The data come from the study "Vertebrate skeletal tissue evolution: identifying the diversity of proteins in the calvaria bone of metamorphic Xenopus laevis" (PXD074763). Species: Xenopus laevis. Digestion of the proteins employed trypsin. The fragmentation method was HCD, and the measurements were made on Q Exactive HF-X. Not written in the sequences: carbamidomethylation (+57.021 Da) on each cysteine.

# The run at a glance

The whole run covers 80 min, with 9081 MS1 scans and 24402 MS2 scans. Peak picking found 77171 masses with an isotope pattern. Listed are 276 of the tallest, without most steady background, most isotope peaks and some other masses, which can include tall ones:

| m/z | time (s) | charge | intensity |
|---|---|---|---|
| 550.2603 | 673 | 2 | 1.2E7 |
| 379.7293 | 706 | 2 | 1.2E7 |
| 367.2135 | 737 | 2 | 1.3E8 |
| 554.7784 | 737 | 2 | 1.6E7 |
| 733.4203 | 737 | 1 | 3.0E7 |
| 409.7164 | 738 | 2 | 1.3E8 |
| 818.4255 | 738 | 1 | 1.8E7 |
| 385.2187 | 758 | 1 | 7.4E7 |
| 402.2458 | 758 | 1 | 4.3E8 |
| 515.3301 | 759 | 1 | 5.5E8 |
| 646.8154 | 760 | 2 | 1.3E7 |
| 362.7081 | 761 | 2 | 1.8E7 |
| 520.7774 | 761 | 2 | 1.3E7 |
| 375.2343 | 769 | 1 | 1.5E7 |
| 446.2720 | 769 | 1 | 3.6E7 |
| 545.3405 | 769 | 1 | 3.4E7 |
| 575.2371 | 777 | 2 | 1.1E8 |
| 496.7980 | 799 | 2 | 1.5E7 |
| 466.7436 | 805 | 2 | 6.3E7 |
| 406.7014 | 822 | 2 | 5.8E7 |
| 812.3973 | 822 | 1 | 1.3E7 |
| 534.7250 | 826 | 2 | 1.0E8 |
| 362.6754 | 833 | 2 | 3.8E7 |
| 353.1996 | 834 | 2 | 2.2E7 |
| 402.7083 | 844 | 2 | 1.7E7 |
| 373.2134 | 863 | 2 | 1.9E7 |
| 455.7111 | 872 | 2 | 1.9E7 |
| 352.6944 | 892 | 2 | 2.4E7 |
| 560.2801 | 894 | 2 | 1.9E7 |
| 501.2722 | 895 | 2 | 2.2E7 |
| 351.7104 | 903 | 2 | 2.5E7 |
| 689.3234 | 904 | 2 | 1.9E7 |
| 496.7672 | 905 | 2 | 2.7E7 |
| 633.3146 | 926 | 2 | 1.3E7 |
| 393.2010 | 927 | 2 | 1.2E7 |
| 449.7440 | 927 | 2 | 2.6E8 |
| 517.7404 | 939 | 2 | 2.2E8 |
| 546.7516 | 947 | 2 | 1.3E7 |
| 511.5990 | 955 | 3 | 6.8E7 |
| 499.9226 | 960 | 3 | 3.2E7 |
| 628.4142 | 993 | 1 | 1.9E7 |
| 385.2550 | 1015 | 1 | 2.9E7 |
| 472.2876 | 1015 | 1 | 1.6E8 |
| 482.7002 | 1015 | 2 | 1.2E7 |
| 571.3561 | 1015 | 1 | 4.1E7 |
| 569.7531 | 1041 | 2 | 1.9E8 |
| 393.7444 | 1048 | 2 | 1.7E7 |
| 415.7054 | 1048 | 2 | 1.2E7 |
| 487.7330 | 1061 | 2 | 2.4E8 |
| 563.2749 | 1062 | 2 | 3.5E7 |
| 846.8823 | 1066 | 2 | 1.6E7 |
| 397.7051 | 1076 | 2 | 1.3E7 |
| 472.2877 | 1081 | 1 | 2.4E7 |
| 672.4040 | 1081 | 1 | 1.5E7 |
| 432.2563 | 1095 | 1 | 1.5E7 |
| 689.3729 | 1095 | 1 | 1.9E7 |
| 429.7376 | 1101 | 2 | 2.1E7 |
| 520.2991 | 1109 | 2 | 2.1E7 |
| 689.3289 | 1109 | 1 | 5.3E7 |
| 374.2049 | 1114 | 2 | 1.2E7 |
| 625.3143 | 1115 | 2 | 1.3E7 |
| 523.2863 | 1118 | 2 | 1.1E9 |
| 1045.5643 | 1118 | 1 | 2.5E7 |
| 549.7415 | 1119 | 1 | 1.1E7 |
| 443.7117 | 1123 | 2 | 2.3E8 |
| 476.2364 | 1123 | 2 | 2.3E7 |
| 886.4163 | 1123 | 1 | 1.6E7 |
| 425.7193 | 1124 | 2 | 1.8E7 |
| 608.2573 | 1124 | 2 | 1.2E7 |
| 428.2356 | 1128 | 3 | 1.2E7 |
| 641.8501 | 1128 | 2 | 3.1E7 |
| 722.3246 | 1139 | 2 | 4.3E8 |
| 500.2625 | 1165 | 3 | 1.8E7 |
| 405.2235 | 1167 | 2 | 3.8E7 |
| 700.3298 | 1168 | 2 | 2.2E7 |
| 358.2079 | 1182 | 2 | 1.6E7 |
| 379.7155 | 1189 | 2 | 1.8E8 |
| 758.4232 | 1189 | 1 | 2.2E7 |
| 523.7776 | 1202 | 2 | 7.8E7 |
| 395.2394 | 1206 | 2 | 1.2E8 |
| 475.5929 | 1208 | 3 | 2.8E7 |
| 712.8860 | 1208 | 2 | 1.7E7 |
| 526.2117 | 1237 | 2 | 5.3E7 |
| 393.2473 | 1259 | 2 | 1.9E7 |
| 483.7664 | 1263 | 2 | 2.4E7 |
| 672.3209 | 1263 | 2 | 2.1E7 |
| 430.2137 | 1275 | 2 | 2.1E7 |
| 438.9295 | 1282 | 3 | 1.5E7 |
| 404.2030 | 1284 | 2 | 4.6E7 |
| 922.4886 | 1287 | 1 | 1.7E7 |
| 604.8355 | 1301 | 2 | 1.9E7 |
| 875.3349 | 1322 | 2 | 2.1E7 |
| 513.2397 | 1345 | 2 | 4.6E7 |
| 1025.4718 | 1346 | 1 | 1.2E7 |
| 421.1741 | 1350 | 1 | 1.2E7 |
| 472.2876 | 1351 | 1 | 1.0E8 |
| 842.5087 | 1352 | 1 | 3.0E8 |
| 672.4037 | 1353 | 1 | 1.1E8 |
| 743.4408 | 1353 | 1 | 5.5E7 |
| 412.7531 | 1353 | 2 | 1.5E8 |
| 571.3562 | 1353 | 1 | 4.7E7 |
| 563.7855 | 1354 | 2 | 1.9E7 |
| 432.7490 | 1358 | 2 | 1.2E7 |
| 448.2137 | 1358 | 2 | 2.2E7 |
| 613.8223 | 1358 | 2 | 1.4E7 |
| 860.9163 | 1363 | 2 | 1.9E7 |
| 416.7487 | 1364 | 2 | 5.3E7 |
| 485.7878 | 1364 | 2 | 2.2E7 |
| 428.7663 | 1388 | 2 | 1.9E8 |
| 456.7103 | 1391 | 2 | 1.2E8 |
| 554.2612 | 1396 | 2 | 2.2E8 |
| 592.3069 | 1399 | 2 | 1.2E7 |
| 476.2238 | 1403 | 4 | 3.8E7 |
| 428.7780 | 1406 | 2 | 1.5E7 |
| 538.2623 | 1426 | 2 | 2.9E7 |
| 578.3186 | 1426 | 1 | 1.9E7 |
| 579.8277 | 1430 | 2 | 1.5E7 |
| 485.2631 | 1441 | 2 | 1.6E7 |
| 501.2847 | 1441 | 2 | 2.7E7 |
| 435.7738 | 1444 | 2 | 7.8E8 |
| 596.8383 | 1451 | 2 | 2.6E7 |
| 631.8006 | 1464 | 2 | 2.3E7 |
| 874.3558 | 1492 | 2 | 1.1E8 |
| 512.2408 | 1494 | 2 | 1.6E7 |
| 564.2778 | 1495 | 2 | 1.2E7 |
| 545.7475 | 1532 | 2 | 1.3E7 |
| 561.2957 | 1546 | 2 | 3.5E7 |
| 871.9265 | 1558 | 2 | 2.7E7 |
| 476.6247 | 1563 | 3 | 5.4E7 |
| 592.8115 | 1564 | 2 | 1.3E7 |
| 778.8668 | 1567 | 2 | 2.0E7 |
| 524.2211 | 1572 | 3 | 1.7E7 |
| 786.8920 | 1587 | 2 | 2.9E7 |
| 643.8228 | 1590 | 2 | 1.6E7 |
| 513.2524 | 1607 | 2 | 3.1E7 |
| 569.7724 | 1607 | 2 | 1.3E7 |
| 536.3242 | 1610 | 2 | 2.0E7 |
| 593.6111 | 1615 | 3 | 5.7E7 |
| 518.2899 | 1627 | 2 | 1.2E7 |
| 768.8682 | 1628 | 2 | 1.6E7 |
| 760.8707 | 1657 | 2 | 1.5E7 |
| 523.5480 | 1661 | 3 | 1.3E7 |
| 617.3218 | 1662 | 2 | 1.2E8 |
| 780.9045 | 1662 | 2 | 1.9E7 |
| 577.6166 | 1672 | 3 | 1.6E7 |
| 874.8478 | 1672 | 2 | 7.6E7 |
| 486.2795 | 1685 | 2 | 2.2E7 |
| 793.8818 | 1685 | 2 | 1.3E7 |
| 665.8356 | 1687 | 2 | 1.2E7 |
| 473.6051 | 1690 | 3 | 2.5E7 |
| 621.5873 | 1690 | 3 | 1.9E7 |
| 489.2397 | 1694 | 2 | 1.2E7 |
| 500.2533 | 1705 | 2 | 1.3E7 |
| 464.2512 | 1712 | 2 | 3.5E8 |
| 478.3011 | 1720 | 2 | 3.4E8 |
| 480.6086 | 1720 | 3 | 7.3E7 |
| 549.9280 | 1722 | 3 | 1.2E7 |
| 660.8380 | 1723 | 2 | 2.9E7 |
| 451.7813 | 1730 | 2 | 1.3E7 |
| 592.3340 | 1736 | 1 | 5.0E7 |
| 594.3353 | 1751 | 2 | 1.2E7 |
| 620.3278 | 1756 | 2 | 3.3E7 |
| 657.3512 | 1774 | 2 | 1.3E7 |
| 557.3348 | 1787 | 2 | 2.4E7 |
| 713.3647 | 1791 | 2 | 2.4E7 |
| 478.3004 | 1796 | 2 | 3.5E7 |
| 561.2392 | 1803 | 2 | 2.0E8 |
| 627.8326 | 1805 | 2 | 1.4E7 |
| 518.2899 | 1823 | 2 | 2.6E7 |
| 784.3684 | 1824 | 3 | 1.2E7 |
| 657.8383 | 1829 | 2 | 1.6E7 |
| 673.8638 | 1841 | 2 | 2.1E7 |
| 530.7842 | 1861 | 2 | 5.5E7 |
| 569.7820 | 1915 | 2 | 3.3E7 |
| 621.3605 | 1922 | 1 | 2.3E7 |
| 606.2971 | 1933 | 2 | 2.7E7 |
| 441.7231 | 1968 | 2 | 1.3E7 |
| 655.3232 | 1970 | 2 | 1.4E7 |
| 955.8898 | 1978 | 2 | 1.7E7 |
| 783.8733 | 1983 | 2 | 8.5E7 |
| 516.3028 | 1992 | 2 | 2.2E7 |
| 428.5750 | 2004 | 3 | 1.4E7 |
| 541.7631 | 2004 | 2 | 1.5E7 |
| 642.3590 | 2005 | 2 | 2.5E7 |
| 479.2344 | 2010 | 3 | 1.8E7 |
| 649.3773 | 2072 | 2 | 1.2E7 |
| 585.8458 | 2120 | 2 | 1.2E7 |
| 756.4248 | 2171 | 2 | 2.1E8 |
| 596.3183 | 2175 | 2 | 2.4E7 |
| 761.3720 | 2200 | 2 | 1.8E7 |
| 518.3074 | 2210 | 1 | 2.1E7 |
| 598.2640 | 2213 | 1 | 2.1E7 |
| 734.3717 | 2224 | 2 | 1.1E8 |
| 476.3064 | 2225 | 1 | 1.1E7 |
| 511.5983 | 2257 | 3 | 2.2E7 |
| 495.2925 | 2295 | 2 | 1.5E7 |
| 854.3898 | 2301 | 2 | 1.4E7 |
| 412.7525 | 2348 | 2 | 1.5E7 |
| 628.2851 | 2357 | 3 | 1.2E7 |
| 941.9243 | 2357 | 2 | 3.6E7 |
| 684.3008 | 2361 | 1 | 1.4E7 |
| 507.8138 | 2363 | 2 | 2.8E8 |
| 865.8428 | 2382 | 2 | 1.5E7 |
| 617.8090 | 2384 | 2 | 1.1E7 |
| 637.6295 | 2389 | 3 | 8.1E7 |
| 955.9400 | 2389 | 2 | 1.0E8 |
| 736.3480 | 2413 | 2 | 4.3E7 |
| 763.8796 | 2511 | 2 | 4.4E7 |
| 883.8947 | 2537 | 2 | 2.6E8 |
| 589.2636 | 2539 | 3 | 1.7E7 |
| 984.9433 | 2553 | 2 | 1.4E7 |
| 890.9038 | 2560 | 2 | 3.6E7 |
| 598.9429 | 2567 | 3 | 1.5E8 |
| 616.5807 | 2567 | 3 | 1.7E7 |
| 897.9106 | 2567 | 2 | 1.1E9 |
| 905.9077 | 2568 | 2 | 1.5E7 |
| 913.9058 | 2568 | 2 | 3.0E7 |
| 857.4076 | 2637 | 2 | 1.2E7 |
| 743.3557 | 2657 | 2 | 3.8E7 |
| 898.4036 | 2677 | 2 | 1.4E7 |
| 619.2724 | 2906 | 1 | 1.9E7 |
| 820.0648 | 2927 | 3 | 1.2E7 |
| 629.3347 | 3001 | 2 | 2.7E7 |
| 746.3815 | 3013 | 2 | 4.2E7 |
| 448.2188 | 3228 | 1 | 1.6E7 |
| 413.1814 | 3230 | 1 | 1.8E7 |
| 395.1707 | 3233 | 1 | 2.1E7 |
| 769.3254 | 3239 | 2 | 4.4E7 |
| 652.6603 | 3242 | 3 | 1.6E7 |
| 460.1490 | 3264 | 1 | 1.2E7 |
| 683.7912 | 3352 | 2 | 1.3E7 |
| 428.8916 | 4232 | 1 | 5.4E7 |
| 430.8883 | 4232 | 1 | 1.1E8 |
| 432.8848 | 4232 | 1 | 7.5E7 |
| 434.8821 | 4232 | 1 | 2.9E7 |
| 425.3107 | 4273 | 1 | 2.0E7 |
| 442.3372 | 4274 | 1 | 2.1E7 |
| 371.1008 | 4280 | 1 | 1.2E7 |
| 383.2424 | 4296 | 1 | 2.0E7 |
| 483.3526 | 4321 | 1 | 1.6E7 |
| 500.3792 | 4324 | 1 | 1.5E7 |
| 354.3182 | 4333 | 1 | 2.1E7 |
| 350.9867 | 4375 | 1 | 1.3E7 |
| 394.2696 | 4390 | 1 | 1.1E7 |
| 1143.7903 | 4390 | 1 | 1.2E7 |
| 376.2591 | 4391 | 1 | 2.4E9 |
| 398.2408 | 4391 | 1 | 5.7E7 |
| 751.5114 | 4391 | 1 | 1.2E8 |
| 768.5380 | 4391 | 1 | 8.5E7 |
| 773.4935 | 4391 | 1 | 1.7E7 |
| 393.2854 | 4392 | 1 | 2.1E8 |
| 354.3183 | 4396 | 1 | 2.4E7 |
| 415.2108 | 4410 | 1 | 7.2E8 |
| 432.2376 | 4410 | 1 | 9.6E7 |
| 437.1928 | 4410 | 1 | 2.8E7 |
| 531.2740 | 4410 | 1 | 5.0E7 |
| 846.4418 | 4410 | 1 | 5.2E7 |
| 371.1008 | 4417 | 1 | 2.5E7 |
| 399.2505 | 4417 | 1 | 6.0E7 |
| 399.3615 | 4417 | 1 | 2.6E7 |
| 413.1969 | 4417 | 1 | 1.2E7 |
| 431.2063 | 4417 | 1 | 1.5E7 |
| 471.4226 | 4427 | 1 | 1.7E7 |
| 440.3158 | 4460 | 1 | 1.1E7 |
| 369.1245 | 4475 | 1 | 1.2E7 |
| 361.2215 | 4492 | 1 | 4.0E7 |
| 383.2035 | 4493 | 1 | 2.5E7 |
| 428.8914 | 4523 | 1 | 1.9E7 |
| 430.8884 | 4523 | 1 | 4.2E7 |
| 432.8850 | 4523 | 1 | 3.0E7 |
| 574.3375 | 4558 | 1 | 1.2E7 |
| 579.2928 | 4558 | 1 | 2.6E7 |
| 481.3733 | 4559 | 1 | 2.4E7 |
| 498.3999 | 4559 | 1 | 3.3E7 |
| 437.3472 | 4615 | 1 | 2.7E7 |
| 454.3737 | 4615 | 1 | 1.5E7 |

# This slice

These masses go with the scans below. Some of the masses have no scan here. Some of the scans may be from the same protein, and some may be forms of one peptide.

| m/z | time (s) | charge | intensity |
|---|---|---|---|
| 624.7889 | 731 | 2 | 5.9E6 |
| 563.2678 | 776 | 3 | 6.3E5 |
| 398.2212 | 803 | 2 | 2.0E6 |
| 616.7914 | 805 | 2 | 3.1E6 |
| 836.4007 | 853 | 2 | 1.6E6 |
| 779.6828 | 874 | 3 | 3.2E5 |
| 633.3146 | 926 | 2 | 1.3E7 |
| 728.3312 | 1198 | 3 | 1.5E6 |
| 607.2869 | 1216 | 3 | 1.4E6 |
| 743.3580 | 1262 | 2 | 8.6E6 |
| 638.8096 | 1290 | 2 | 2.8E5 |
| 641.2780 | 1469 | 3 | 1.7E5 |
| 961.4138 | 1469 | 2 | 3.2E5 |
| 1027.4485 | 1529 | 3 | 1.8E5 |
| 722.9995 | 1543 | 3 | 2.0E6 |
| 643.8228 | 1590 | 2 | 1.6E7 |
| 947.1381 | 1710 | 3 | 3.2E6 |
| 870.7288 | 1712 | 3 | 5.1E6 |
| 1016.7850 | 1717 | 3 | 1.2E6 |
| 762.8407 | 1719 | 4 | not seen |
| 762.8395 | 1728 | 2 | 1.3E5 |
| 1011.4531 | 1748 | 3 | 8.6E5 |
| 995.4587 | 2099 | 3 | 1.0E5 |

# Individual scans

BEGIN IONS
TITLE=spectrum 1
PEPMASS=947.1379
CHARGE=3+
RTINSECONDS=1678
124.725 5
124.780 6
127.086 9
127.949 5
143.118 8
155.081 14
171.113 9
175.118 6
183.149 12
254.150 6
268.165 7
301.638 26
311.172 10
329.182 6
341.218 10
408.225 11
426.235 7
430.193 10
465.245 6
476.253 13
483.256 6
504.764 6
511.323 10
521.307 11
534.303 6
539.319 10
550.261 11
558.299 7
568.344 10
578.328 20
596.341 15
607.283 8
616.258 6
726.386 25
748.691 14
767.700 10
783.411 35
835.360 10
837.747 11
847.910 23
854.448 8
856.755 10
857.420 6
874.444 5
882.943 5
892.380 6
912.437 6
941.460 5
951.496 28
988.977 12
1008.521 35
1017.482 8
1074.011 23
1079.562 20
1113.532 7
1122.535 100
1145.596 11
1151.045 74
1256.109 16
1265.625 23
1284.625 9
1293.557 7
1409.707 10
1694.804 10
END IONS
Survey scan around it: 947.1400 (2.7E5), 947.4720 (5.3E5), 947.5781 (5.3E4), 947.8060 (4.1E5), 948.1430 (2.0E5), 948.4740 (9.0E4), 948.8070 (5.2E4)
Peptide: GLTGPIGPP(ox)GP(ox)GGAP(ox)GDKGEAGPAGPAGPTGAR
Certainty: 40%
Next best: anything else (60%)
Identified fragments:
127.086,internal GP-CO
143.118,a2
155.081,internal GP
171.113,b2
175.118,y1
254.150,b3-H2O
268.165,internal GPI
311.172,b4-H2O
329.182,b4
408.225,b5-H2O
426.235,b5
430.193,internal DKGE
476.253,y11++
504.764,y12++
511.323,a6
521.307,b6-H2O
539.319,b6
558.299,y6
568.344,a7
578.328,b7-H2O
596.341,b7
726.386,y8
783.411,y9
854.448,y10
856.755,y30+++
941.460,precursor-NH3+++
951.496,y11
988.977,y23++
1008.521,y12
1017.482,y24++
1074.011,y25++
1079.562,y13
1113.532,y26-H2O++
1122.535,y26++
1151.045,y27++
1256.109,y29++
1265.625,y15
1284.625,y30++

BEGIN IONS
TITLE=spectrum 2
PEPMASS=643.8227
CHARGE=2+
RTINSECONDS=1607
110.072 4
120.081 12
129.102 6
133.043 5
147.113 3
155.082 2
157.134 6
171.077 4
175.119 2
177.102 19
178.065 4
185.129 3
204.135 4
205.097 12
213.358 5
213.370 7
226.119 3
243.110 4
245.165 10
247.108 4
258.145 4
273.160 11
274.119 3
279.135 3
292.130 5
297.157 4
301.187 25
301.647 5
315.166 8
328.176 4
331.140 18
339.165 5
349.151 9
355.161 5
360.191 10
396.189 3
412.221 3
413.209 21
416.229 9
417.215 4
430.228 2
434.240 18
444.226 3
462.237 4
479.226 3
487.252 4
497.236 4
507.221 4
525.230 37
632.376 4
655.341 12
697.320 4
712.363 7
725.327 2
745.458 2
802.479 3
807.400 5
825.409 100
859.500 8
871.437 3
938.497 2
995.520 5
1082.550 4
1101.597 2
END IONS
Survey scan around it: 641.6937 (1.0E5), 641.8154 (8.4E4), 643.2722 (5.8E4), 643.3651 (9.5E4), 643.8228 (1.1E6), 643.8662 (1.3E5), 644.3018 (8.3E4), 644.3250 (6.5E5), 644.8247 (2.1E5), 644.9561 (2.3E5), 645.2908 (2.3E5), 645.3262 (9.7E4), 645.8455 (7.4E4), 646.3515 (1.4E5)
Peptide: GFSGLP(ox)GPAGEPGK
Certainty: 90%
Identified fragments:
120.081,immonium F
129.102,y1-H2O
147.113,y1
155.082,internal GP
171.077,internal P(ox)G
177.102,a2
204.135,y2
205.097,b2
226.119,internal GPA
258.145,internal SGL
274.119,b3-H2O
292.130,b3
301.187,y3
328.176,y7++
331.140,b4-H2O
339.165,internal P(ox)GPA
349.151,b4
355.161,internal PAGE
396.189,internal P(ox)GPAG
412.221,y4-H2O
413.209,y9++
430.228,y4
434.240,a5
444.226,b5-H2O
462.237,b5
487.252,y5
525.230,internal P(ox)GPAGE
655.341,y7
712.363,y8
807.400,y9-H2O
825.409,y9
938.497,y10
995.520,y11
1082.550,y12

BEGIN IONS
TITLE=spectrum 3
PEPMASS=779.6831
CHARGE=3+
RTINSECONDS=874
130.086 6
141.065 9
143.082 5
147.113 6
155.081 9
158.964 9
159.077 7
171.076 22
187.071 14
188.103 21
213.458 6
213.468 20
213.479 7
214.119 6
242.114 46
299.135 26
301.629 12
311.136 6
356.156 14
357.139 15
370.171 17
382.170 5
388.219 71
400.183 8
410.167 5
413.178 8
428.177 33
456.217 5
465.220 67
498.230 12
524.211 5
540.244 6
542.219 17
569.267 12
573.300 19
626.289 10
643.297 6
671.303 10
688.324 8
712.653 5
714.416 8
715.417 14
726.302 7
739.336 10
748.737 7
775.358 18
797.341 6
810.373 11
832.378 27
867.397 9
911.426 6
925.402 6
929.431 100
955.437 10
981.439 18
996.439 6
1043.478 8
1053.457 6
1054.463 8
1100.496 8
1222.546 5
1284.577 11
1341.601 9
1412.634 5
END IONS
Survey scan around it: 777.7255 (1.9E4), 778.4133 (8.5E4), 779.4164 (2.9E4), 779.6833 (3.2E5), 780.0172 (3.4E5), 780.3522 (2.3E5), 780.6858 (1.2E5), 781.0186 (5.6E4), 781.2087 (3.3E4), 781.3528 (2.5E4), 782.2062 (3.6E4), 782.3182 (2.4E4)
Peptide: GEP(ox)GAP(ox)GQAGAAGPSGNPGSDGQP(ox)GAK
Certainty: 75%
Next best: anything else (25%)
Identified fragments:
130.086,y1-NH3
143.082,internal AA
147.113,y1
155.081,internal GP
159.077,a2
171.076,internal P(ox)G
187.071,b2
214.119,internal QP(ox)-CO
242.114,internal QP(ox)
299.135,internal P(ox)GQ
356.156,internal PSGN
357.139,b4
370.171,internal AP(ox)GQ
388.219,y4
400.183,a5
410.167,b5-H2O
428.177,b5
456.217,y10-H2O++
465.220,y10++
498.230,internal P(ox)GQAGA
540.244,internal P(ox)GAP(ox)GQ
542.219,internal PGSDGQ
573.300,y6
671.303,y15++
688.324,y7
726.302,b8
775.358,y8
797.341,b9
832.378,y9
911.426,y10-H2O
925.402,b11
929.431,y10
955.437,y22++
996.439,b12
1043.478,y11
1053.457,b13
1100.496,y12
1284.577,y14
1341.601,y15
1412.634,y16

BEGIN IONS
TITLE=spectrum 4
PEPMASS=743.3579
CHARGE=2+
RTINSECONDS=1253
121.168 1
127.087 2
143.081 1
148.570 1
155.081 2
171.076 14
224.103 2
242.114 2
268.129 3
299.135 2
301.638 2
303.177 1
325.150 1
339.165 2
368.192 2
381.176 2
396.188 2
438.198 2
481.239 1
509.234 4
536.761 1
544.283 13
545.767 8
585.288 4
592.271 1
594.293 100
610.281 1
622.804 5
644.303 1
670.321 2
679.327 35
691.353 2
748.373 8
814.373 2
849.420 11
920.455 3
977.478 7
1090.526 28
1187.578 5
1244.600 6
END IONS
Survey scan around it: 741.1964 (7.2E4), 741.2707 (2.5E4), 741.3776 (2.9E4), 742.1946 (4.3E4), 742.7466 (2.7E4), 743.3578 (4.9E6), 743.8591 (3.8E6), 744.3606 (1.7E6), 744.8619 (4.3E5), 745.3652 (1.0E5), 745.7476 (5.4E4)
Peptide: GAP(ox)GPP(ox)GATGFP(ox)GAAGR
Certainty: 75%
Next best: anything else (25%)
Identified fragments:
127.087,internal GP-CO
143.081,internal AA
155.081,internal GP
171.076,internal P(ox)G
224.103,b3-H2O
242.114,b3
268.129,internal P(ox)GP
299.135,b4
303.177,y3
325.150,internal GPP(ox)G
339.165,internal AP(ox)GP
368.192,a5
381.176,internal P(ox)GPP(ox)
396.188,b5
438.198,internal P(ox)GPP(ox)G
481.239,a6
509.234,b6
536.761,y12-H2O++
544.283,y6
545.767,y12++
585.288,y13-H2O++
594.293,y13++
622.804,y14++
670.321,y15-H2O++
679.327,y15++
691.353,y7
748.373,y8
849.420,y9
920.455,y10
977.478,y11
1090.526,y12
1187.578,y13
1244.600,y14

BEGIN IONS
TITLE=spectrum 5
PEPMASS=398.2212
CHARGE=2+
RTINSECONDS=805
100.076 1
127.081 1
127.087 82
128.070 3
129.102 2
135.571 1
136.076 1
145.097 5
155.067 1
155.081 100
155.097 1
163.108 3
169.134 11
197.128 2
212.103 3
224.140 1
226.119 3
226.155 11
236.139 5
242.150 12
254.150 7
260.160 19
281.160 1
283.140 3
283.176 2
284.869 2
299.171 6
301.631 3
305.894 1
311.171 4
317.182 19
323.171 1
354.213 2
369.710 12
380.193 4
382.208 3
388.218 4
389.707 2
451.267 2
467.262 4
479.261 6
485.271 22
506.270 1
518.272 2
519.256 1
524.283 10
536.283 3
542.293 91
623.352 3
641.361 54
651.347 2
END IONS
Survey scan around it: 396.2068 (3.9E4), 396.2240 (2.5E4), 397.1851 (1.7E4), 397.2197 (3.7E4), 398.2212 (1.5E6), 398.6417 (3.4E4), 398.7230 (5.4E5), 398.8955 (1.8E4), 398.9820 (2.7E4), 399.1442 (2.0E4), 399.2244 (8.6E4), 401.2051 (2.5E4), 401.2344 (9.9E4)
Peptide: GPVGPAGP(ox)K
Certainty: 75%
Next best: anything else (25%)
Identified fragments:
127.087,a2
129.102,y1-H2O
155.081,b2
169.134,internal PV-CO
197.128,internal PV
226.119,internal GPA
226.155,a3
236.139,b3-H2O
242.150,y2-H2O
254.150,b3
260.160,y2
283.140,internal GPAG
283.176,a4
299.171,y3-H2O
311.171,b4
317.182,y3
369.710,y8++
388.218,y4
389.707,precursor-NH3++
451.267,a6
479.261,b6
485.271,y5
518.272,b7-H2O
536.283,b7
542.293,y6
641.361,y7

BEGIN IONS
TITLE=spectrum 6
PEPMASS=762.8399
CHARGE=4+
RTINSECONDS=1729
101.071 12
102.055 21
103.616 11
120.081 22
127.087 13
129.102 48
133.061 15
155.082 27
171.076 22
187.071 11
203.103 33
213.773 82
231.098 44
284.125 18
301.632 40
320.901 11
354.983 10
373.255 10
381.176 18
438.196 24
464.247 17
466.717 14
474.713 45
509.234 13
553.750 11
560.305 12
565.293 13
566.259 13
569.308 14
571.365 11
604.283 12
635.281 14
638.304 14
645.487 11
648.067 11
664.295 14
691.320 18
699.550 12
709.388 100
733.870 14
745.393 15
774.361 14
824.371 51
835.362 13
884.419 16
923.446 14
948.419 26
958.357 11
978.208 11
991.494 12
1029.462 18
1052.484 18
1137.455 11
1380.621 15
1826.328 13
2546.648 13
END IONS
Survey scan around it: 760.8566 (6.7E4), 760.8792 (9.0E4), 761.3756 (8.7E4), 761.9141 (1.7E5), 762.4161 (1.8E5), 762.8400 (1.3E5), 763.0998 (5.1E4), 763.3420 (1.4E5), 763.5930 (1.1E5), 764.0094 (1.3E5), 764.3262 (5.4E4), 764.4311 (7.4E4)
Peptide: GPP(ox)GPSGSP(ox)GPQGFQGPPGEPGEP(ox)GSSGAM(ox)GPR
Certainty: 15%
Next best: GPP(ox)GPSGSPGPQGFQGPP(ox)GEPGEP(ox)GSSGAM(ox)GPR (10%); GPP(ox)GPSGSPGPQGFQGPPGEP(ox)GEP(ox)GSSGAM(ox)GPR (10%); anything else (65%)
The fragments leave the site open.
Identified fragments, assuming the first:
101.071,immonium Q
102.055,immonium E
120.081,immonium F
127.087,a2
155.082,b2
284.125,internal PGE
381.176,internal PPGE
438.196,internal PGEPG
474.713,y10++
509.234,b6
566.259,b7
604.283,y6
635.281,b8-H2O
691.320,y7
835.362,y9
884.419,y10-CH4SO
948.419,y10
1380.621,b15

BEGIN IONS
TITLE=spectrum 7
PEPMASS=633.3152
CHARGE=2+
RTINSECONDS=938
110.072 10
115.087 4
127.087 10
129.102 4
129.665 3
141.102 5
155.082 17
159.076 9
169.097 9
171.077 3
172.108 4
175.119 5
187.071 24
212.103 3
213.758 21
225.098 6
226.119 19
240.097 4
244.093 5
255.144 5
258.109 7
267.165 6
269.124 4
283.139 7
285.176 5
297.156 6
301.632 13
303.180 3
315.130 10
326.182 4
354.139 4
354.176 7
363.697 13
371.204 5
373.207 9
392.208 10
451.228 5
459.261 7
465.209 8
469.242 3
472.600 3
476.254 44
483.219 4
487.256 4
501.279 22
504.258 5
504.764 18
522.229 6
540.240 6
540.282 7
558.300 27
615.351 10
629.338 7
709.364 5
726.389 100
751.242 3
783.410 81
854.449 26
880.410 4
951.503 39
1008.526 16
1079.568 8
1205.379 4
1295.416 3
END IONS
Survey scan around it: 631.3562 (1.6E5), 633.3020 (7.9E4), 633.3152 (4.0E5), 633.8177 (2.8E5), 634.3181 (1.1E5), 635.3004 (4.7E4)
Peptide: GEAGPAGPAGPTGAR
Certainty: 99%
Identified fragments:
127.087,internal GP-CO
141.102,internal PA-CO
155.082,internal GP
159.076,a2
169.097,internal PA
175.119,y1
187.071,b2
226.119,internal AGP
240.097,b3-H2O
258.109,b3
283.139,internal GPAG
297.156,internal AGPA
303.180,y3
315.130,b4
363.697,y8++
392.208,y9++
451.228,internal PAGPAG
465.209,b6-H2O
476.254,y11++
483.219,b6
501.279,y5
504.764,y12++
522.229,b7-H2O
540.240,b7
540.282,y13++
558.300,y6
629.338,y7
709.364,y8-NH3
726.389,y8
783.410,y9
854.449,y10
951.503,y11
1008.526,y12
1079.568,y13

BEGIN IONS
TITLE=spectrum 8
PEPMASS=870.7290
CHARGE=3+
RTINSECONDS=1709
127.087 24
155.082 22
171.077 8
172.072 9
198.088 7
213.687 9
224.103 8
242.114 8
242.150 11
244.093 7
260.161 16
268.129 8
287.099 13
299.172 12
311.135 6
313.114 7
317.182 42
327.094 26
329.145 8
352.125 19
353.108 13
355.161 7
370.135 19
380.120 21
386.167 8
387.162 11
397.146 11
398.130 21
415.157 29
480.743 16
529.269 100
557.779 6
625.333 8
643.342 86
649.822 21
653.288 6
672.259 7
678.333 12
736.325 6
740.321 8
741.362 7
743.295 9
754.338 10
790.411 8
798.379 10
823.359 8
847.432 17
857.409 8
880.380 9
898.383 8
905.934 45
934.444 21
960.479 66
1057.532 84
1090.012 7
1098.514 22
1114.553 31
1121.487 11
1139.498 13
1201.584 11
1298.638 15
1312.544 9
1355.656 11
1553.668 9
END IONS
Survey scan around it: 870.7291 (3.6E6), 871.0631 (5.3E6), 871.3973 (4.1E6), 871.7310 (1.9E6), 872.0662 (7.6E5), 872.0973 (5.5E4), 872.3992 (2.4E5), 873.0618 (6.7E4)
Peptide: GNDGAP(ox)GSAGPP(ox)GSTGPSGPP(ox)GFP(ox)GGVGP(ox)K
Certainty: 70%
Next best: anything else (30%)
Identified fragments:
127.087,internal GP-CO
155.082,internal GP
171.077,internal P(ox)G
172.072,b2
242.114,internal GAP(ox)
242.150,y2-H2O
244.093,internal DGA
260.161,y2
268.129,internal GPP(ox)
287.099,b3
299.172,y3-H2O
317.182,y3
327.094,b4-NH3
329.145,internal AP(ox)GS
355.161,internal PP(ox)GS
386.167,internal P(ox)GSAG
387.162,a5
397.146,b5-H2O
398.130,b5-NH3
415.157,b5
480.743,y10++
529.269,y11++
557.779,y12++
643.342,y7
649.822,y14++
672.259,b8
678.333,y15++
743.295,b9
790.411,y8
847.432,y9
857.409,y19++
905.934,y20++
934.444,y21++
960.479,y10
1057.532,y11
1098.514,y25++
1114.553,y12
1201.584,y13
1298.638,y14
1312.544,b16
1355.656,y15

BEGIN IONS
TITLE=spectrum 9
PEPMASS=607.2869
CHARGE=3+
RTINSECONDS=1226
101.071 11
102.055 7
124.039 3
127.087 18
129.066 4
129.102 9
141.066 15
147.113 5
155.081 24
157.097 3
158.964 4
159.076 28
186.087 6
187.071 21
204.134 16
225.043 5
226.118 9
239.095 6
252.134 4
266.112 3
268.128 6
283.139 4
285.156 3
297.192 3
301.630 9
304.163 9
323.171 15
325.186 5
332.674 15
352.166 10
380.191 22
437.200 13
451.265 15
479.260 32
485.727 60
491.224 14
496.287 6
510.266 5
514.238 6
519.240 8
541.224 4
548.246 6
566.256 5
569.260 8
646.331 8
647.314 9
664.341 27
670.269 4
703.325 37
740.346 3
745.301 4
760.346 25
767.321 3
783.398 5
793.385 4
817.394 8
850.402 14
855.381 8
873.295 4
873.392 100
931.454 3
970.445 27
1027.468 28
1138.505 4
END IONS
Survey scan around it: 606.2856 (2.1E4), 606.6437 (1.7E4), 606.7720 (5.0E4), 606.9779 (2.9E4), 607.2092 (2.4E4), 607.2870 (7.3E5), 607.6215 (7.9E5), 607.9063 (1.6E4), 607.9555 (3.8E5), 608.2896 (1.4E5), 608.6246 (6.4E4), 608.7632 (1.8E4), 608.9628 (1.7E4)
Peptide: GEPGPAGVQGPP(ox)GPSGEEGK
Certainty: 75%
Next best: anything else (25%)
Identified fragments:
101.071,immonium Q
102.055,immonium E
127.087,internal PG-CO
129.066,internal AG
129.102,y1-H2O
147.113,y1
155.081,internal PG
157.097,internal GV
159.076,a2
186.087,internal QG
187.071,b2
204.134,y2
226.118,internal GPA
252.134,internal PGP
266.112,b3-H2O
268.128,internal GPP(ox)
283.139,internal QGP
285.156,internal GVQ
323.171,internal PGPA
325.186,internal PAGV
352.166,y7++
380.191,internal PGPAG
437.200,y9++
479.260,internal PGPAGV
485.727,y10++
491.224,b6-H2O
510.266,internal PAGVQG
514.238,y11++
519.240,y5
541.224,internal P(ox)GPSGE
548.246,b7-H2O
566.256,b7
569.260,y12-H2O++
647.314,b8-H2O
703.325,y7
760.346,y8
793.385,b9
817.394,y18++
850.402,b10
855.381,y9-H2O
873.392,y9
970.445,y10
1027.468,y11
1138.505,y12-NH3

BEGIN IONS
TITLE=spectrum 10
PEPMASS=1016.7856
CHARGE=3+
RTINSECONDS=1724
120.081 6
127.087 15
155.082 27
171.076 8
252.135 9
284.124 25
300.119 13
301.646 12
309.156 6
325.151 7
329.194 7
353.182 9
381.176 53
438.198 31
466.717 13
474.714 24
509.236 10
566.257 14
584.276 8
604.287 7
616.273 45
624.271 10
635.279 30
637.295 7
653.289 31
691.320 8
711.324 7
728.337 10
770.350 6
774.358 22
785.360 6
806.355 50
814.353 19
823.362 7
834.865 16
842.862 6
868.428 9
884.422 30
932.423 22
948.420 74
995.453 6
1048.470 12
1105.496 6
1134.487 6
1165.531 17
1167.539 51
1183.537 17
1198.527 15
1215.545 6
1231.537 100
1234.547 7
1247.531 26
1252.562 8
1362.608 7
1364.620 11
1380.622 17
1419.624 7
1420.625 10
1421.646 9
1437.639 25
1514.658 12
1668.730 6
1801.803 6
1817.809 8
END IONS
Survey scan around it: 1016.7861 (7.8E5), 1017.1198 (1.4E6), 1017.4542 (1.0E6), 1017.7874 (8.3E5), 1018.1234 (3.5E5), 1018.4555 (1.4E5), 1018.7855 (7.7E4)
Peptide: GPP(ox)GPSGSP(ox)GPQGFQGPPGEPGEP(ox)GSSGAM(ox)GPR
Certainty: 50%
Next best: GPPGP(ox)SGSP(ox)GPQGFQGPPGEPGEP(ox)GSSGAM(ox)GPR (20%); anything else (30%)
The fragments leave the site open.
Identified fragments, assuming the first:
120.081,immonium F
127.087,a2
155.082,b2
171.076,internal P(ox)G
252.135,internal GPP
284.124,internal PGE
300.119,internal GEP(ox)
309.156,internal GPPG
325.151,b4
329.194,y3
381.176,internal PPGE
438.198,internal PGEPG
474.714,y10++
509.236,b6
566.257,b7
584.276,y13-CH4SO++
604.287,y6
616.273,y13++
635.279,b8-H2O
653.289,b8
691.320,y7
774.358,y17-CH4SO++
806.355,y17++
823.362,b10
834.865,y18++
884.422,y10-CH4SO
948.420,y10
995.453,precursor-CH4SO+++
1048.470,b12
1105.496,b13
1134.487,y12
1167.539,y13-CH4SO
1198.527,y25++
1231.537,y13
1234.547,b14-H2O
1252.562,b14
1362.608,y29++
1380.622,b15
1419.624,b16-H2O
1420.625,b16-NH3
1437.639,b16
1514.658,y16
1668.730,y18
1817.809,b20

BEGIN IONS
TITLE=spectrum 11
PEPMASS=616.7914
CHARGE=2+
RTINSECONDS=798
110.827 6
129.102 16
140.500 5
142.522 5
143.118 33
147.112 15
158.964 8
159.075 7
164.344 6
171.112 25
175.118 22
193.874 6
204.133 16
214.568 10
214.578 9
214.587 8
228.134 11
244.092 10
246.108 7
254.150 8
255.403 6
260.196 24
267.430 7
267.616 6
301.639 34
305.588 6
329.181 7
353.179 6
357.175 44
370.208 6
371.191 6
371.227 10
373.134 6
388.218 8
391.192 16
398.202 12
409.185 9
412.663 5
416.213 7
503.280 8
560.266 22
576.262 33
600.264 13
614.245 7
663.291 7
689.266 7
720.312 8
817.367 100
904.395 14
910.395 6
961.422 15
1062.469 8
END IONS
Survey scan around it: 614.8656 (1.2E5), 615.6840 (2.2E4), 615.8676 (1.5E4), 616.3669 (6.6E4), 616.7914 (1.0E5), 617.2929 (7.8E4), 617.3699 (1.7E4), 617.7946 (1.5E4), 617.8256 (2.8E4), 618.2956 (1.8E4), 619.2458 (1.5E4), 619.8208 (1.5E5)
Peptide: GLTGSPGSP(ox)GSDGK
Certainty: 70%
Next best: anything else (30%)
Identified fragments:
129.102,y1-H2O
143.118,a2
147.112,y1
159.075,internal TG
171.112,b2
204.133,y2
246.108,internal TGS
254.150,b3-H2O
329.181,b4
373.134,internal P(ox)GSD
388.218,a5
398.202,b5-H2O
409.185,y9++
416.213,b5
576.262,y6
663.291,y7
720.312,y8
817.367,y9
904.395,y10
961.422,y11
1062.469,y12

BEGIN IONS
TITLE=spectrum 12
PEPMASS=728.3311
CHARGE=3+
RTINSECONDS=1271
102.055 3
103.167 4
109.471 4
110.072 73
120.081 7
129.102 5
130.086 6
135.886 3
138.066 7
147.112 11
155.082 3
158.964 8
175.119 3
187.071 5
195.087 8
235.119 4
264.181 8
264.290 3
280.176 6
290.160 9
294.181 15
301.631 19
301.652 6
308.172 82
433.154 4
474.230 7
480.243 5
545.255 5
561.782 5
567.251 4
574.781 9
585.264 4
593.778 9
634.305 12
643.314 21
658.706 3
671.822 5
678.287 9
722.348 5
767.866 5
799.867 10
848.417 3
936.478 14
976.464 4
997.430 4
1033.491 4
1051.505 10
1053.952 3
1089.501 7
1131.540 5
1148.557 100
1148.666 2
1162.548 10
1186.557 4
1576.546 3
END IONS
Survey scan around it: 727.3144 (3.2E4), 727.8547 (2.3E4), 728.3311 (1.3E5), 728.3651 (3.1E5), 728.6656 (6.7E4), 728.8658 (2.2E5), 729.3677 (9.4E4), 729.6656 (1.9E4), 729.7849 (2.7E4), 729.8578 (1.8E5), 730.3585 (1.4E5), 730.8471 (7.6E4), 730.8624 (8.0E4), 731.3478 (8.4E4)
Peptide: GEAGAAGAP(ox)GGQGPP(ox)GLQGM(ox)P(ox)GER
Certainty: 35%
Next best: anything else (65%)
Identified fragments:
102.055,immonium E
175.119,y1
187.071,b2
474.230,y4
545.255,y10++
561.782,y11-CH4SO++
567.251,b8-H2O
585.264,b8
593.778,y11++
678.287,y6
767.866,y16-CH4SO++
799.867,y16++
976.464,y9
997.430,b13
1089.501,y10
1186.557,y11

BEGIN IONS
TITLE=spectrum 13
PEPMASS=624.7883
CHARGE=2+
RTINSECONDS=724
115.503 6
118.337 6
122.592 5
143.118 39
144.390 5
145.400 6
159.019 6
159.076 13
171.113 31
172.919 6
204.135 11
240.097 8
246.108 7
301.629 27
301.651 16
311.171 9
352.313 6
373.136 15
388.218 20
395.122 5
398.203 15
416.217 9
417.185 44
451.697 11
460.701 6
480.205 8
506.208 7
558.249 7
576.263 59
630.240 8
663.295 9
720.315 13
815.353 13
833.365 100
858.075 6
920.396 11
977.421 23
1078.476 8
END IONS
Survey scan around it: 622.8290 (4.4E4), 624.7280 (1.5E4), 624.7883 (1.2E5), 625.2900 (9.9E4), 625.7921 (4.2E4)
Peptide: GLTGSP(ox)GSP(ox)GSDGK
Certainty: 75%
Next best: anything else (25%)
Identified fragments:
143.118,a2
159.076,internal TG
171.113,b2
204.135,y2
246.108,internal TGS
311.171,b4-H2O
373.136,internal P(ox)GSD
388.218,a5
398.203,b5-H2O
416.217,b5
417.185,y9++
451.697,y10-H2O++
460.701,y10++
480.205,y11-H2O++
558.249,y6-H2O
576.263,y6
663.295,y7
720.315,y8
815.353,y9-H2O
833.365,y9
920.396,y10
977.421,y11

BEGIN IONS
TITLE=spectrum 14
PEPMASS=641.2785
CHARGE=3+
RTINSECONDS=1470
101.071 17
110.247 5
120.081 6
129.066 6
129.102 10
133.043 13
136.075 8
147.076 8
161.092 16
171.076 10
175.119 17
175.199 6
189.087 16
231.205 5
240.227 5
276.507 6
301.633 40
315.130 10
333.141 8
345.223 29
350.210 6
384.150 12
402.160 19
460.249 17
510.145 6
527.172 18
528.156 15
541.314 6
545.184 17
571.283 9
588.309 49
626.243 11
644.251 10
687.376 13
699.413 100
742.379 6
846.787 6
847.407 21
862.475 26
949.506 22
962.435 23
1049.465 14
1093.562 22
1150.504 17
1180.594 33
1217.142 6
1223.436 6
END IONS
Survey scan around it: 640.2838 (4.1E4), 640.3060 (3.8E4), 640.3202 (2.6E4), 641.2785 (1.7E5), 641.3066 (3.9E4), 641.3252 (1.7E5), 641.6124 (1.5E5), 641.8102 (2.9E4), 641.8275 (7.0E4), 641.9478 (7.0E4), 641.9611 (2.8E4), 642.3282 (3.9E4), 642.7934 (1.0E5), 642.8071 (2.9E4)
Peptide: QGEDDVQTSDCVQDGIR
Certainty: 99%
Identified fragments:
101.071,a1
133.043,immonium C(cam)
161.092,internal TS-CO
171.076,internal TS-H2O
175.119,y1
189.087,internal TS
315.130,b3
345.223,y3
460.249,y4
527.172,b5-H2O
528.156,b5-NH3
545.184,b5
571.283,y5-NH3
588.309,y5
626.243,b6-H2O
644.251,b6
687.376,y6
847.407,y7
962.435,y8
1049.465,y9
1150.504,y10

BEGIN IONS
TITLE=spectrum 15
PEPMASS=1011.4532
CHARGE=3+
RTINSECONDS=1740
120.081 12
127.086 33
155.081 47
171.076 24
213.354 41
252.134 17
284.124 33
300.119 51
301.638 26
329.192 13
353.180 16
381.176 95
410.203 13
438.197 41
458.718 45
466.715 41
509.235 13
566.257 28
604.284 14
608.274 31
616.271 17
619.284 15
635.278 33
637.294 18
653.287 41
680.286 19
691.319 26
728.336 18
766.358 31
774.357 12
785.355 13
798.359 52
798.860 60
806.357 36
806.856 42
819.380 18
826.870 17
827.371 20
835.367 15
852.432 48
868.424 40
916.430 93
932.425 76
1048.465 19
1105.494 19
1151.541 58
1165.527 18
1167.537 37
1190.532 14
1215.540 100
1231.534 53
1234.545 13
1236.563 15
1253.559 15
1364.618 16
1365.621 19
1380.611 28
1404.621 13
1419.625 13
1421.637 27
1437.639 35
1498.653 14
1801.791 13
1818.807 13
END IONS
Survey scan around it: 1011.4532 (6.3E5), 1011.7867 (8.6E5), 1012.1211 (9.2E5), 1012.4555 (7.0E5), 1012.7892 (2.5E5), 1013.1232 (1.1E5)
Peptide: GPP(ox)GPSGSP(ox)GPQGFQGPPGEPGEP(ox)GASGAM(ox)GPR
Certainty: 55%
Next best: GPPGP(ox)SGSP(ox)GPQGFQGPPGEPGEP(ox)GASGAM(ox)GPR (5%); GPPGP(ox)SGSP(ox)GPQGFQGPPGEP(ox)GEPGASGAM(ox)GPR (5%); GP(ox)PGPSGSP(ox)GPQGFQGPPGEPGEP(ox)GASGAM(ox)GPR (5%); anything else (30%)
The fragments leave the site open.
Identified fragments, assuming the first:
120.081,immonium F
127.086,a2
155.081,b2
252.134,internal GPP
284.124,internal PGE
300.119,internal GEP(ox)
329.192,y3
381.176,internal PPGE
438.197,internal PGEPG
466.715,y10++
509.235,b6
566.257,b7
604.284,y6
608.274,y13++
635.278,b8-H2O
653.287,b8
691.319,y7
766.358,y17-CH4SO++
798.359,y17++
798.860,y17++ M+1
819.380,y9
826.870,y18++
827.371,y18++ M+1
868.424,y10-CH4SO
932.425,y10
1048.465,b12
1105.494,b13
1151.541,y13-CH4SO
1190.532,y25++
1215.540,y13
1234.545,b14-H2O
1253.559,y27-H2O++
1380.611,b15
1419.625,b16-H2O
1437.639,b16
1498.653,y16

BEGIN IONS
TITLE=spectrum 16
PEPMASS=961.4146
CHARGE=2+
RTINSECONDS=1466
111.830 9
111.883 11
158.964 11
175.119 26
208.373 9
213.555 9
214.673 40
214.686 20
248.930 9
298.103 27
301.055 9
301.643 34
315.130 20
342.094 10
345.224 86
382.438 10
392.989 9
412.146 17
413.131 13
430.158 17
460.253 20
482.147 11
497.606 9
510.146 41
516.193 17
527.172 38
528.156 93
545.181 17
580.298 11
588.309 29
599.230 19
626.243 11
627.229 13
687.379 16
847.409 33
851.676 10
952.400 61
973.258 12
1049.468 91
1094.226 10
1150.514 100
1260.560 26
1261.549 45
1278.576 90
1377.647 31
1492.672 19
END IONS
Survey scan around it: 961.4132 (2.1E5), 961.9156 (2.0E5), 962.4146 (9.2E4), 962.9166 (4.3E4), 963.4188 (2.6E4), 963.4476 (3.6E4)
Same neutral mass as scan 14, in a different charge state and at about the same time. Recurring here: that scan's y1, y3, y4, y5, y6, y7, y9 and y10.
Peptide: QGEDDVQTSDCVQDGIR
Certainty: 99%
Identified fragments:
175.119,y1
298.103,b3-NH3
315.130,b3
345.224,y3
412.146,b4-H2O
413.131,b4-NH3
430.158,b4
460.253,y4
527.172,b5-H2O
528.156,b5-NH3
545.181,b5
588.309,y5
626.243,b6-H2O
627.229,b6-NH3
687.379,y6
847.409,y7
952.400,precursor-H2O++
1049.468,y9
1150.514,y10
1260.560,y11-H2O
1261.549,y11-NH3
1278.576,y11
1377.647,y12
1492.672,y13

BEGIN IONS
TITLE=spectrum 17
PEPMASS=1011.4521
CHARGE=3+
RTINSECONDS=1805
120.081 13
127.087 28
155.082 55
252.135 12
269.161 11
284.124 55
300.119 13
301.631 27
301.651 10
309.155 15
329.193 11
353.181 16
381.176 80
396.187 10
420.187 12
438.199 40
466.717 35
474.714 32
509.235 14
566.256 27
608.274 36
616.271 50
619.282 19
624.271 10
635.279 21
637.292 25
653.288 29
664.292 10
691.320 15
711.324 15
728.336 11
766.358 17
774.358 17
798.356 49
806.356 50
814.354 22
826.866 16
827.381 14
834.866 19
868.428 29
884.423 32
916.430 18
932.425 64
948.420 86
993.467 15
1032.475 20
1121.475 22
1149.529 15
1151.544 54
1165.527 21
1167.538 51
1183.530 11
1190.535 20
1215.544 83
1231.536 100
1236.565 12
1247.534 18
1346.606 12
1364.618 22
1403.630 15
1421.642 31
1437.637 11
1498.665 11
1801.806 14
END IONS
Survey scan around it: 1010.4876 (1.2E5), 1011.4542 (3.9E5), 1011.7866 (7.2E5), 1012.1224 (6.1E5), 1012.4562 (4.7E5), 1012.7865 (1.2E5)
Peptide: GPPGP(ox)SGSPGPQGFQGPPGEPGEP(ox)GSSGAM(ox)GPR
Certainty: 25%
Next best: GPP(ox)GPSGSPGPQGFQGPPGEPGEP(ox)GSSGAM(ox)GPR (10%); anything else (65%)
The fragments leave the site open.
Identified fragments, assuming the first:
120.081,immonium F
127.087,a2
155.082,b2
252.135,b3
284.124,internal PGE
300.119,internal GEP(ox)
309.155,b4
329.193,y3
381.176,internal PPGE
438.199,internal PGEPG
474.714,y10++
509.235,b6
566.256,b7
616.271,y13++
635.279,b8-H2O
653.288,b8
691.320,y7
774.358,y17-CH4SO++
806.356,y17++
834.866,y18++
884.423,y10-CH4SO
948.420,y10
1032.475,b12
1167.538,y13-CH4SO
1190.535,y25++
1231.536,y13
1236.565,b14
1346.606,b15-H2O
1364.618,b15
1403.630,b16-H2O
1421.642,b16
1801.806,b20

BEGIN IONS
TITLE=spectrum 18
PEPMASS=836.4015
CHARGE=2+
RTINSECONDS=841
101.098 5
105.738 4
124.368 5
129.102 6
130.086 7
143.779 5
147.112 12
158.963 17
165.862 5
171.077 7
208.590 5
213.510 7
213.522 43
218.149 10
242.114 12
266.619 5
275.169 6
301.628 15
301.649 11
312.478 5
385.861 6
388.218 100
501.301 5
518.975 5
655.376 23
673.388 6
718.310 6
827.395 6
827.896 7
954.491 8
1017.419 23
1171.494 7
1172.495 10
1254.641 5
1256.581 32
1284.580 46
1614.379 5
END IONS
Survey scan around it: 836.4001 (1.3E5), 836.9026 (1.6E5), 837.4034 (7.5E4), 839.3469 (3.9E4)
Peptide: GSSGESGRP(ox)GEPGLP(ox)GAK
Certainty: 40%
Next best: anything else (60%)
Identified fragments:
129.102,y1-H2O
130.086,y1-NH3
147.112,y1
171.077,internal P(ox)G
218.149,y2
242.114,internal P(ox)GA
275.169,y3
388.218,y4
501.301,y5
655.376,y7
718.310,b8
827.395,precursor-H2O++
827.896,precursor-H2O++ M+1
954.491,y10
1017.419,b11
1171.494,b13
1172.495,b13 M+1
1254.641,y13
1256.581,a14
1284.580,b14

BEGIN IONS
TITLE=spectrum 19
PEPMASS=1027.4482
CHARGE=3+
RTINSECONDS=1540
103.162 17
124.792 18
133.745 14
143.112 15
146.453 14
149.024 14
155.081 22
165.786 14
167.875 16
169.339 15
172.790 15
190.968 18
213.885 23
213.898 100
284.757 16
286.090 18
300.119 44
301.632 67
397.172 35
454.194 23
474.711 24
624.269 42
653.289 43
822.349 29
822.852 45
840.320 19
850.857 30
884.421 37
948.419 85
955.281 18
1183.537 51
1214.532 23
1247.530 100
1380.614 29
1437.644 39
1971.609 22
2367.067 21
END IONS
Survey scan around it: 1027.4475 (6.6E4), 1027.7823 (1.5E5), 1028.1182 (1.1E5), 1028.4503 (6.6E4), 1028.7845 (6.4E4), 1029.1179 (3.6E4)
Peptide: GPP(ox)GPSGSP(ox)GPQGFQGP(ox)PGEP(ox)GEP(ox)GSSGAM(ox)GPR
Certainty: 20%
Next best: GPPGP(ox)SGSP(ox)GPQGFQGPP(ox)GEP(ox)GEP(ox)GSSGAM(ox)GPR (20%); anything else (60%)
The fragments leave the site open.
Identified fragments, assuming the first:
155.081,b2
300.119,internal GEP(ox)
397.172,internal P(ox)PGE
454.194,internal PGEP(ox)G
474.711,y10++
624.269,y13++
653.289,b8
822.349,y17++
822.852,y17++ M+1
850.857,y18++
884.421,y10-CH4SO
948.419,y10
1183.537,y13-CH4SO
1214.532,y25++
1247.530,y13
1380.614,b15
1437.644,b16

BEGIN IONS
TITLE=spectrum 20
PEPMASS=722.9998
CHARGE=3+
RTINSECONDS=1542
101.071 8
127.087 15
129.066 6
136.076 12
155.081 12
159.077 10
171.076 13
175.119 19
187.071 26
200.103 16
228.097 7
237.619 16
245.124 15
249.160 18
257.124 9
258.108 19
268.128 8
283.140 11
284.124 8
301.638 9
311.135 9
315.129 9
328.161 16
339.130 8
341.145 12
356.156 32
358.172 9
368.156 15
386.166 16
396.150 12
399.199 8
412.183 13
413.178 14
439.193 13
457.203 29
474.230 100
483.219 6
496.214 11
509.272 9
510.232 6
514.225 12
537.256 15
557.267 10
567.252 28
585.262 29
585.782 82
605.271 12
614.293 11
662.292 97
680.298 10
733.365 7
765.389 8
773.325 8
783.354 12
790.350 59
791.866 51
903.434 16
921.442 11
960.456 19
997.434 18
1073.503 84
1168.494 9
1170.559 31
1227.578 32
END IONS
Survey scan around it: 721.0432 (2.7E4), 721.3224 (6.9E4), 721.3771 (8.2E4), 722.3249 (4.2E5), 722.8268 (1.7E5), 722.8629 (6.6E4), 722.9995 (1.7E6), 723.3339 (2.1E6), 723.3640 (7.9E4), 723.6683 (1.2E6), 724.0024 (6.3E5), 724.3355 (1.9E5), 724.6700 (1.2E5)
Peptide: GEAGAAGAP(ox)GGQGPP(ox)GLQGMP(ox)GER
Certainty: 75%
Next best: anything else (25%)
Identified fragments:
101.071,immonium Q
127.087,internal GP-CO
129.066,internal AG
155.081,internal GP
159.077,a2
171.076,internal P(ox)G
175.119,y1
187.071,b2
200.103,internal AGA
228.097,internal P(ox)GG
237.619,y4++
257.124,internal GAAG
258.108,b3
268.128,internal GPP(ox)
283.140,internal QGP
315.129,b4
356.156,internal P(ox)GGQ
358.172,a5
368.156,b5-H2O
386.166,b5
413.178,internal P(ox)GGQG
439.193,b6-H2O
457.203,b6
474.230,y4
496.214,b7-H2O
509.272,internal PP(ox)GLQ
510.232,internal P(ox)GGQGP
514.225,b7
537.256,y10++
557.267,a8
567.252,b8-H2O
585.262,b8
585.782,y11++
605.271,y5
614.293,y12++
662.292,y6
680.298,b9-H2O
773.325,y7-NH3
783.354,y16-NH3++
790.350,y7
791.866,y16++
903.434,y8
960.456,y9
997.434,b13
1073.503,y10
1170.559,y11
1227.578,y12

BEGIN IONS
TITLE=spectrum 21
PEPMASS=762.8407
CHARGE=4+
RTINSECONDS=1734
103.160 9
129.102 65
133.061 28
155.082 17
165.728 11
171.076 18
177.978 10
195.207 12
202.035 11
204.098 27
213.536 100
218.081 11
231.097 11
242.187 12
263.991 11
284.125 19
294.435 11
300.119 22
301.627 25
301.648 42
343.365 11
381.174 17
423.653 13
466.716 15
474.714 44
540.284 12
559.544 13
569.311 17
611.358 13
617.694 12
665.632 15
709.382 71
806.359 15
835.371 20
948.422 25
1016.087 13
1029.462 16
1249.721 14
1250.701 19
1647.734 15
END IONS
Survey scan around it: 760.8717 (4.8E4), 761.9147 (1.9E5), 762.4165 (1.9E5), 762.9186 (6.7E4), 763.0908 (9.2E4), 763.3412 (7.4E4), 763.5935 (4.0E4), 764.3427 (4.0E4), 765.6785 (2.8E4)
Peptide: GPP(ox)GPSGSP(ox)GPQGFQGPPGEPGEP(ox)GSSGAM(ox)GPR
Certainty: 25%
Next best: anything else (75%)
Identified fragments:
155.082,b2
474.714,y10++
806.359,y17++
835.371,y9
948.422,y10

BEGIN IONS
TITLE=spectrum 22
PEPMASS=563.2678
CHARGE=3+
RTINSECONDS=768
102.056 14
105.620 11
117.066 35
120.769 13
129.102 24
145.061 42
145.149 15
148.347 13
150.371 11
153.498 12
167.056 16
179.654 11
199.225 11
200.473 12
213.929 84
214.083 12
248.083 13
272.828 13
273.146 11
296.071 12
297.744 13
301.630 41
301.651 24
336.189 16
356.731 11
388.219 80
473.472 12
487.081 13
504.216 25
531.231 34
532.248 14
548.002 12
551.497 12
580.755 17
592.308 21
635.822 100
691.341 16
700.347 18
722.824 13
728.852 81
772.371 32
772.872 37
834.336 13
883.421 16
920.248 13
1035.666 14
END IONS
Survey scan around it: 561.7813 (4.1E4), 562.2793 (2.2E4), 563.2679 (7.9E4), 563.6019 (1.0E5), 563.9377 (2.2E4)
Peptide: GSSGESGRP(ox)GEP(ox)GLP(ox)GAK
Certainty: 35%
Next best: anything else (65%)
Identified fragments:
102.056,immonium E
117.066,a2
129.102,y1-H2O
145.061,b2
214.083,b3-H2O
336.189,y7++
388.219,y4
592.308,y12++
635.822,y13++
691.341,y14-H2O++
700.347,y14++
728.852,y15++
772.371,y16++
772.872,y16++ M+1

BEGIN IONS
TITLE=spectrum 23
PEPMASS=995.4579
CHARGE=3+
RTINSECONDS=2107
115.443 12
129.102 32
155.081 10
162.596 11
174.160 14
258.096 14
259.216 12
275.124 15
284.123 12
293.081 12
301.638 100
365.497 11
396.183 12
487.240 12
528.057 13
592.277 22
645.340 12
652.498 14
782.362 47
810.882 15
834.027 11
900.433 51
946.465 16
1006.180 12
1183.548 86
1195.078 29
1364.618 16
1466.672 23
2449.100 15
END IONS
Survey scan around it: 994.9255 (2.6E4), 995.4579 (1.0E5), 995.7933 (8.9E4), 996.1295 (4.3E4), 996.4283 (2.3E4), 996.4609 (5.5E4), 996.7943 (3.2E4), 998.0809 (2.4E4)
Peptide: GPP(ox)GPSGSPGPQGFQGPPGEPGEPGASGAMGPR
Certainty: 20%
Next best: GPPGPSGSP(ox)GPQGFQGPPGEPGEPGASGAMGPR (20%); anything else (60%)
The fragments leave the site open.
Identified fragments, assuming the first:
155.081,b2
284.123,internal PGE
592.277,y13++
782.362,y17++
900.433,y10
1183.548,y13
1364.618,b15
1466.672,y16

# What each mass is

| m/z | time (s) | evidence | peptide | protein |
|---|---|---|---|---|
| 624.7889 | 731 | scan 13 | GLTGSP(ox)GSP(ox)GSDGK (uncertain) | a variant or close relative of col1a1.L, if the peptide is right |
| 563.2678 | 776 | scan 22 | GSSGESGRP(ox)GEP(ox)GLP(ox)GAK (only a guess) | a variant or close relative of col1a1.L, if the peptide is right |
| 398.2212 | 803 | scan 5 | GPVGPAGP(ox)K (uncertain) | a variant or close relative of col1a1.L, if the peptide is right |
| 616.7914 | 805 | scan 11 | GLTGSPGSP(ox)GSDGK (uncertain) | a variant or close relative of col1a1.L, if the peptide is right |
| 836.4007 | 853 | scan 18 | GSSGESGRP(ox)GEPGLP(ox)GAK (only a guess) | a variant or close relative of col1a1.L, if the peptide is right |
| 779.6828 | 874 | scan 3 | GEP(ox)GAP(ox)GQAGAAGPSGNPGSDGQP(ox)GAK (uncertain) | a variant or close relative of col1a1.L, if the peptide is right |
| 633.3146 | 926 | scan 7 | GEAGPAGPAGPTGAR | a variant or close relative of col1a1.L |
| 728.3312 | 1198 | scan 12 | GEAGAAGAP(ox)GGQGPP(ox)GLQGM(ox)P(ox)GER (only a guess) | a variant or close relative of col1a1.L, if the peptide is right |
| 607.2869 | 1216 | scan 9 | GEPGPAGVQGPP(ox)GPSGEEGK (uncertain) | a variant or close relative of col1a1.L, if the peptide is right |
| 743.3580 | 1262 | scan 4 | GAP(ox)GPP(ox)GATGFP(ox)GAAGR (uncertain) | a variant or close relative of col1a1.L, if the peptide is right |
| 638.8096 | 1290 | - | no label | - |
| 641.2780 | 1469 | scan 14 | QGEDDVQTSDCVQDGIR | col1a1.L |
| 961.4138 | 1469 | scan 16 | QGEDDVQTSDCVQDGIR | col1a1.L |
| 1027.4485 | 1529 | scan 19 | GPP(ox)GPSGSP(ox)GPQGFQGP(ox)PGEP(ox)GEP(ox)GSSGAM(ox)GPR (only a guess) | col1a1.L, if the peptide is right |
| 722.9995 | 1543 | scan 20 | GEAGAAGAP(ox)GGQGPP(ox)GLQGMP(ox)GER (uncertain) | a variant or close relative of col1a1.L, if the peptide is right |
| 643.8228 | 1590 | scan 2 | GFSGLP(ox)GPAGEPGK | a variant or close relative of col1a1.L |
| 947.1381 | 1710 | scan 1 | GLTGPIGPP(ox)GP(ox)GGAP(ox)GDKGEAGPAGPAGPTGAR (only a guess) | a variant or close relative of col1a1.L, if the peptide is right |
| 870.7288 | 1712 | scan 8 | GNDGAP(ox)GSAGPP(ox)GSTGPSGPP(ox)GFP(ox)GGVGP(ox)K (uncertain) | a variant or close relative of col1a1.L, if the peptide is right |
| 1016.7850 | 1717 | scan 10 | GPP(ox)GPSGSP(ox)GPQGFQGPPGEPGEP(ox)GSSGAM(ox)GPR (uncertain) | col1a1.L, if the peptide is right |
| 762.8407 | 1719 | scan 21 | GPP(ox)GPSGSP(ox)GPQGFQGPPGEPGEP(ox)GSSGAM(ox)GPR (only a guess) | col1a1.L, if the peptide is right |
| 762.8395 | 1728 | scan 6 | GPP(ox)GPSGSP(ox)GPQGFQGPPGEPGEP(ox)GSSGAM(ox)GPR (only a guess) | col1a1.L, if the peptide is right |
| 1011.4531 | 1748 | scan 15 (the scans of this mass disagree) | GPP(ox)GPSGSP(ox)GPQGFQGPPGEPGEP(ox)GASGAM(ox)GPR (uncertain) | a variant or close relative of col1a1.L, if the peptide is right |
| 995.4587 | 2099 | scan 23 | GPP(ox)GPSGSPGPQGFQGPPGEPGEPGASGAMGPR (only a guess) | a variant or close relative of col1a1.L, if the peptide is right |

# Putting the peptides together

- Scans 2, 7, 14 and 16: 3 peptides of Collagen alpha-1(II) chain (col1a1.L, A0A1L8ESC0) or of its close relatives. Scans 1, 3, 4, 5, 6, 8, 9, 10, 11, 12, 13, 15, 17, 18, 19, 20, 21, 22 and 23 may belong here too.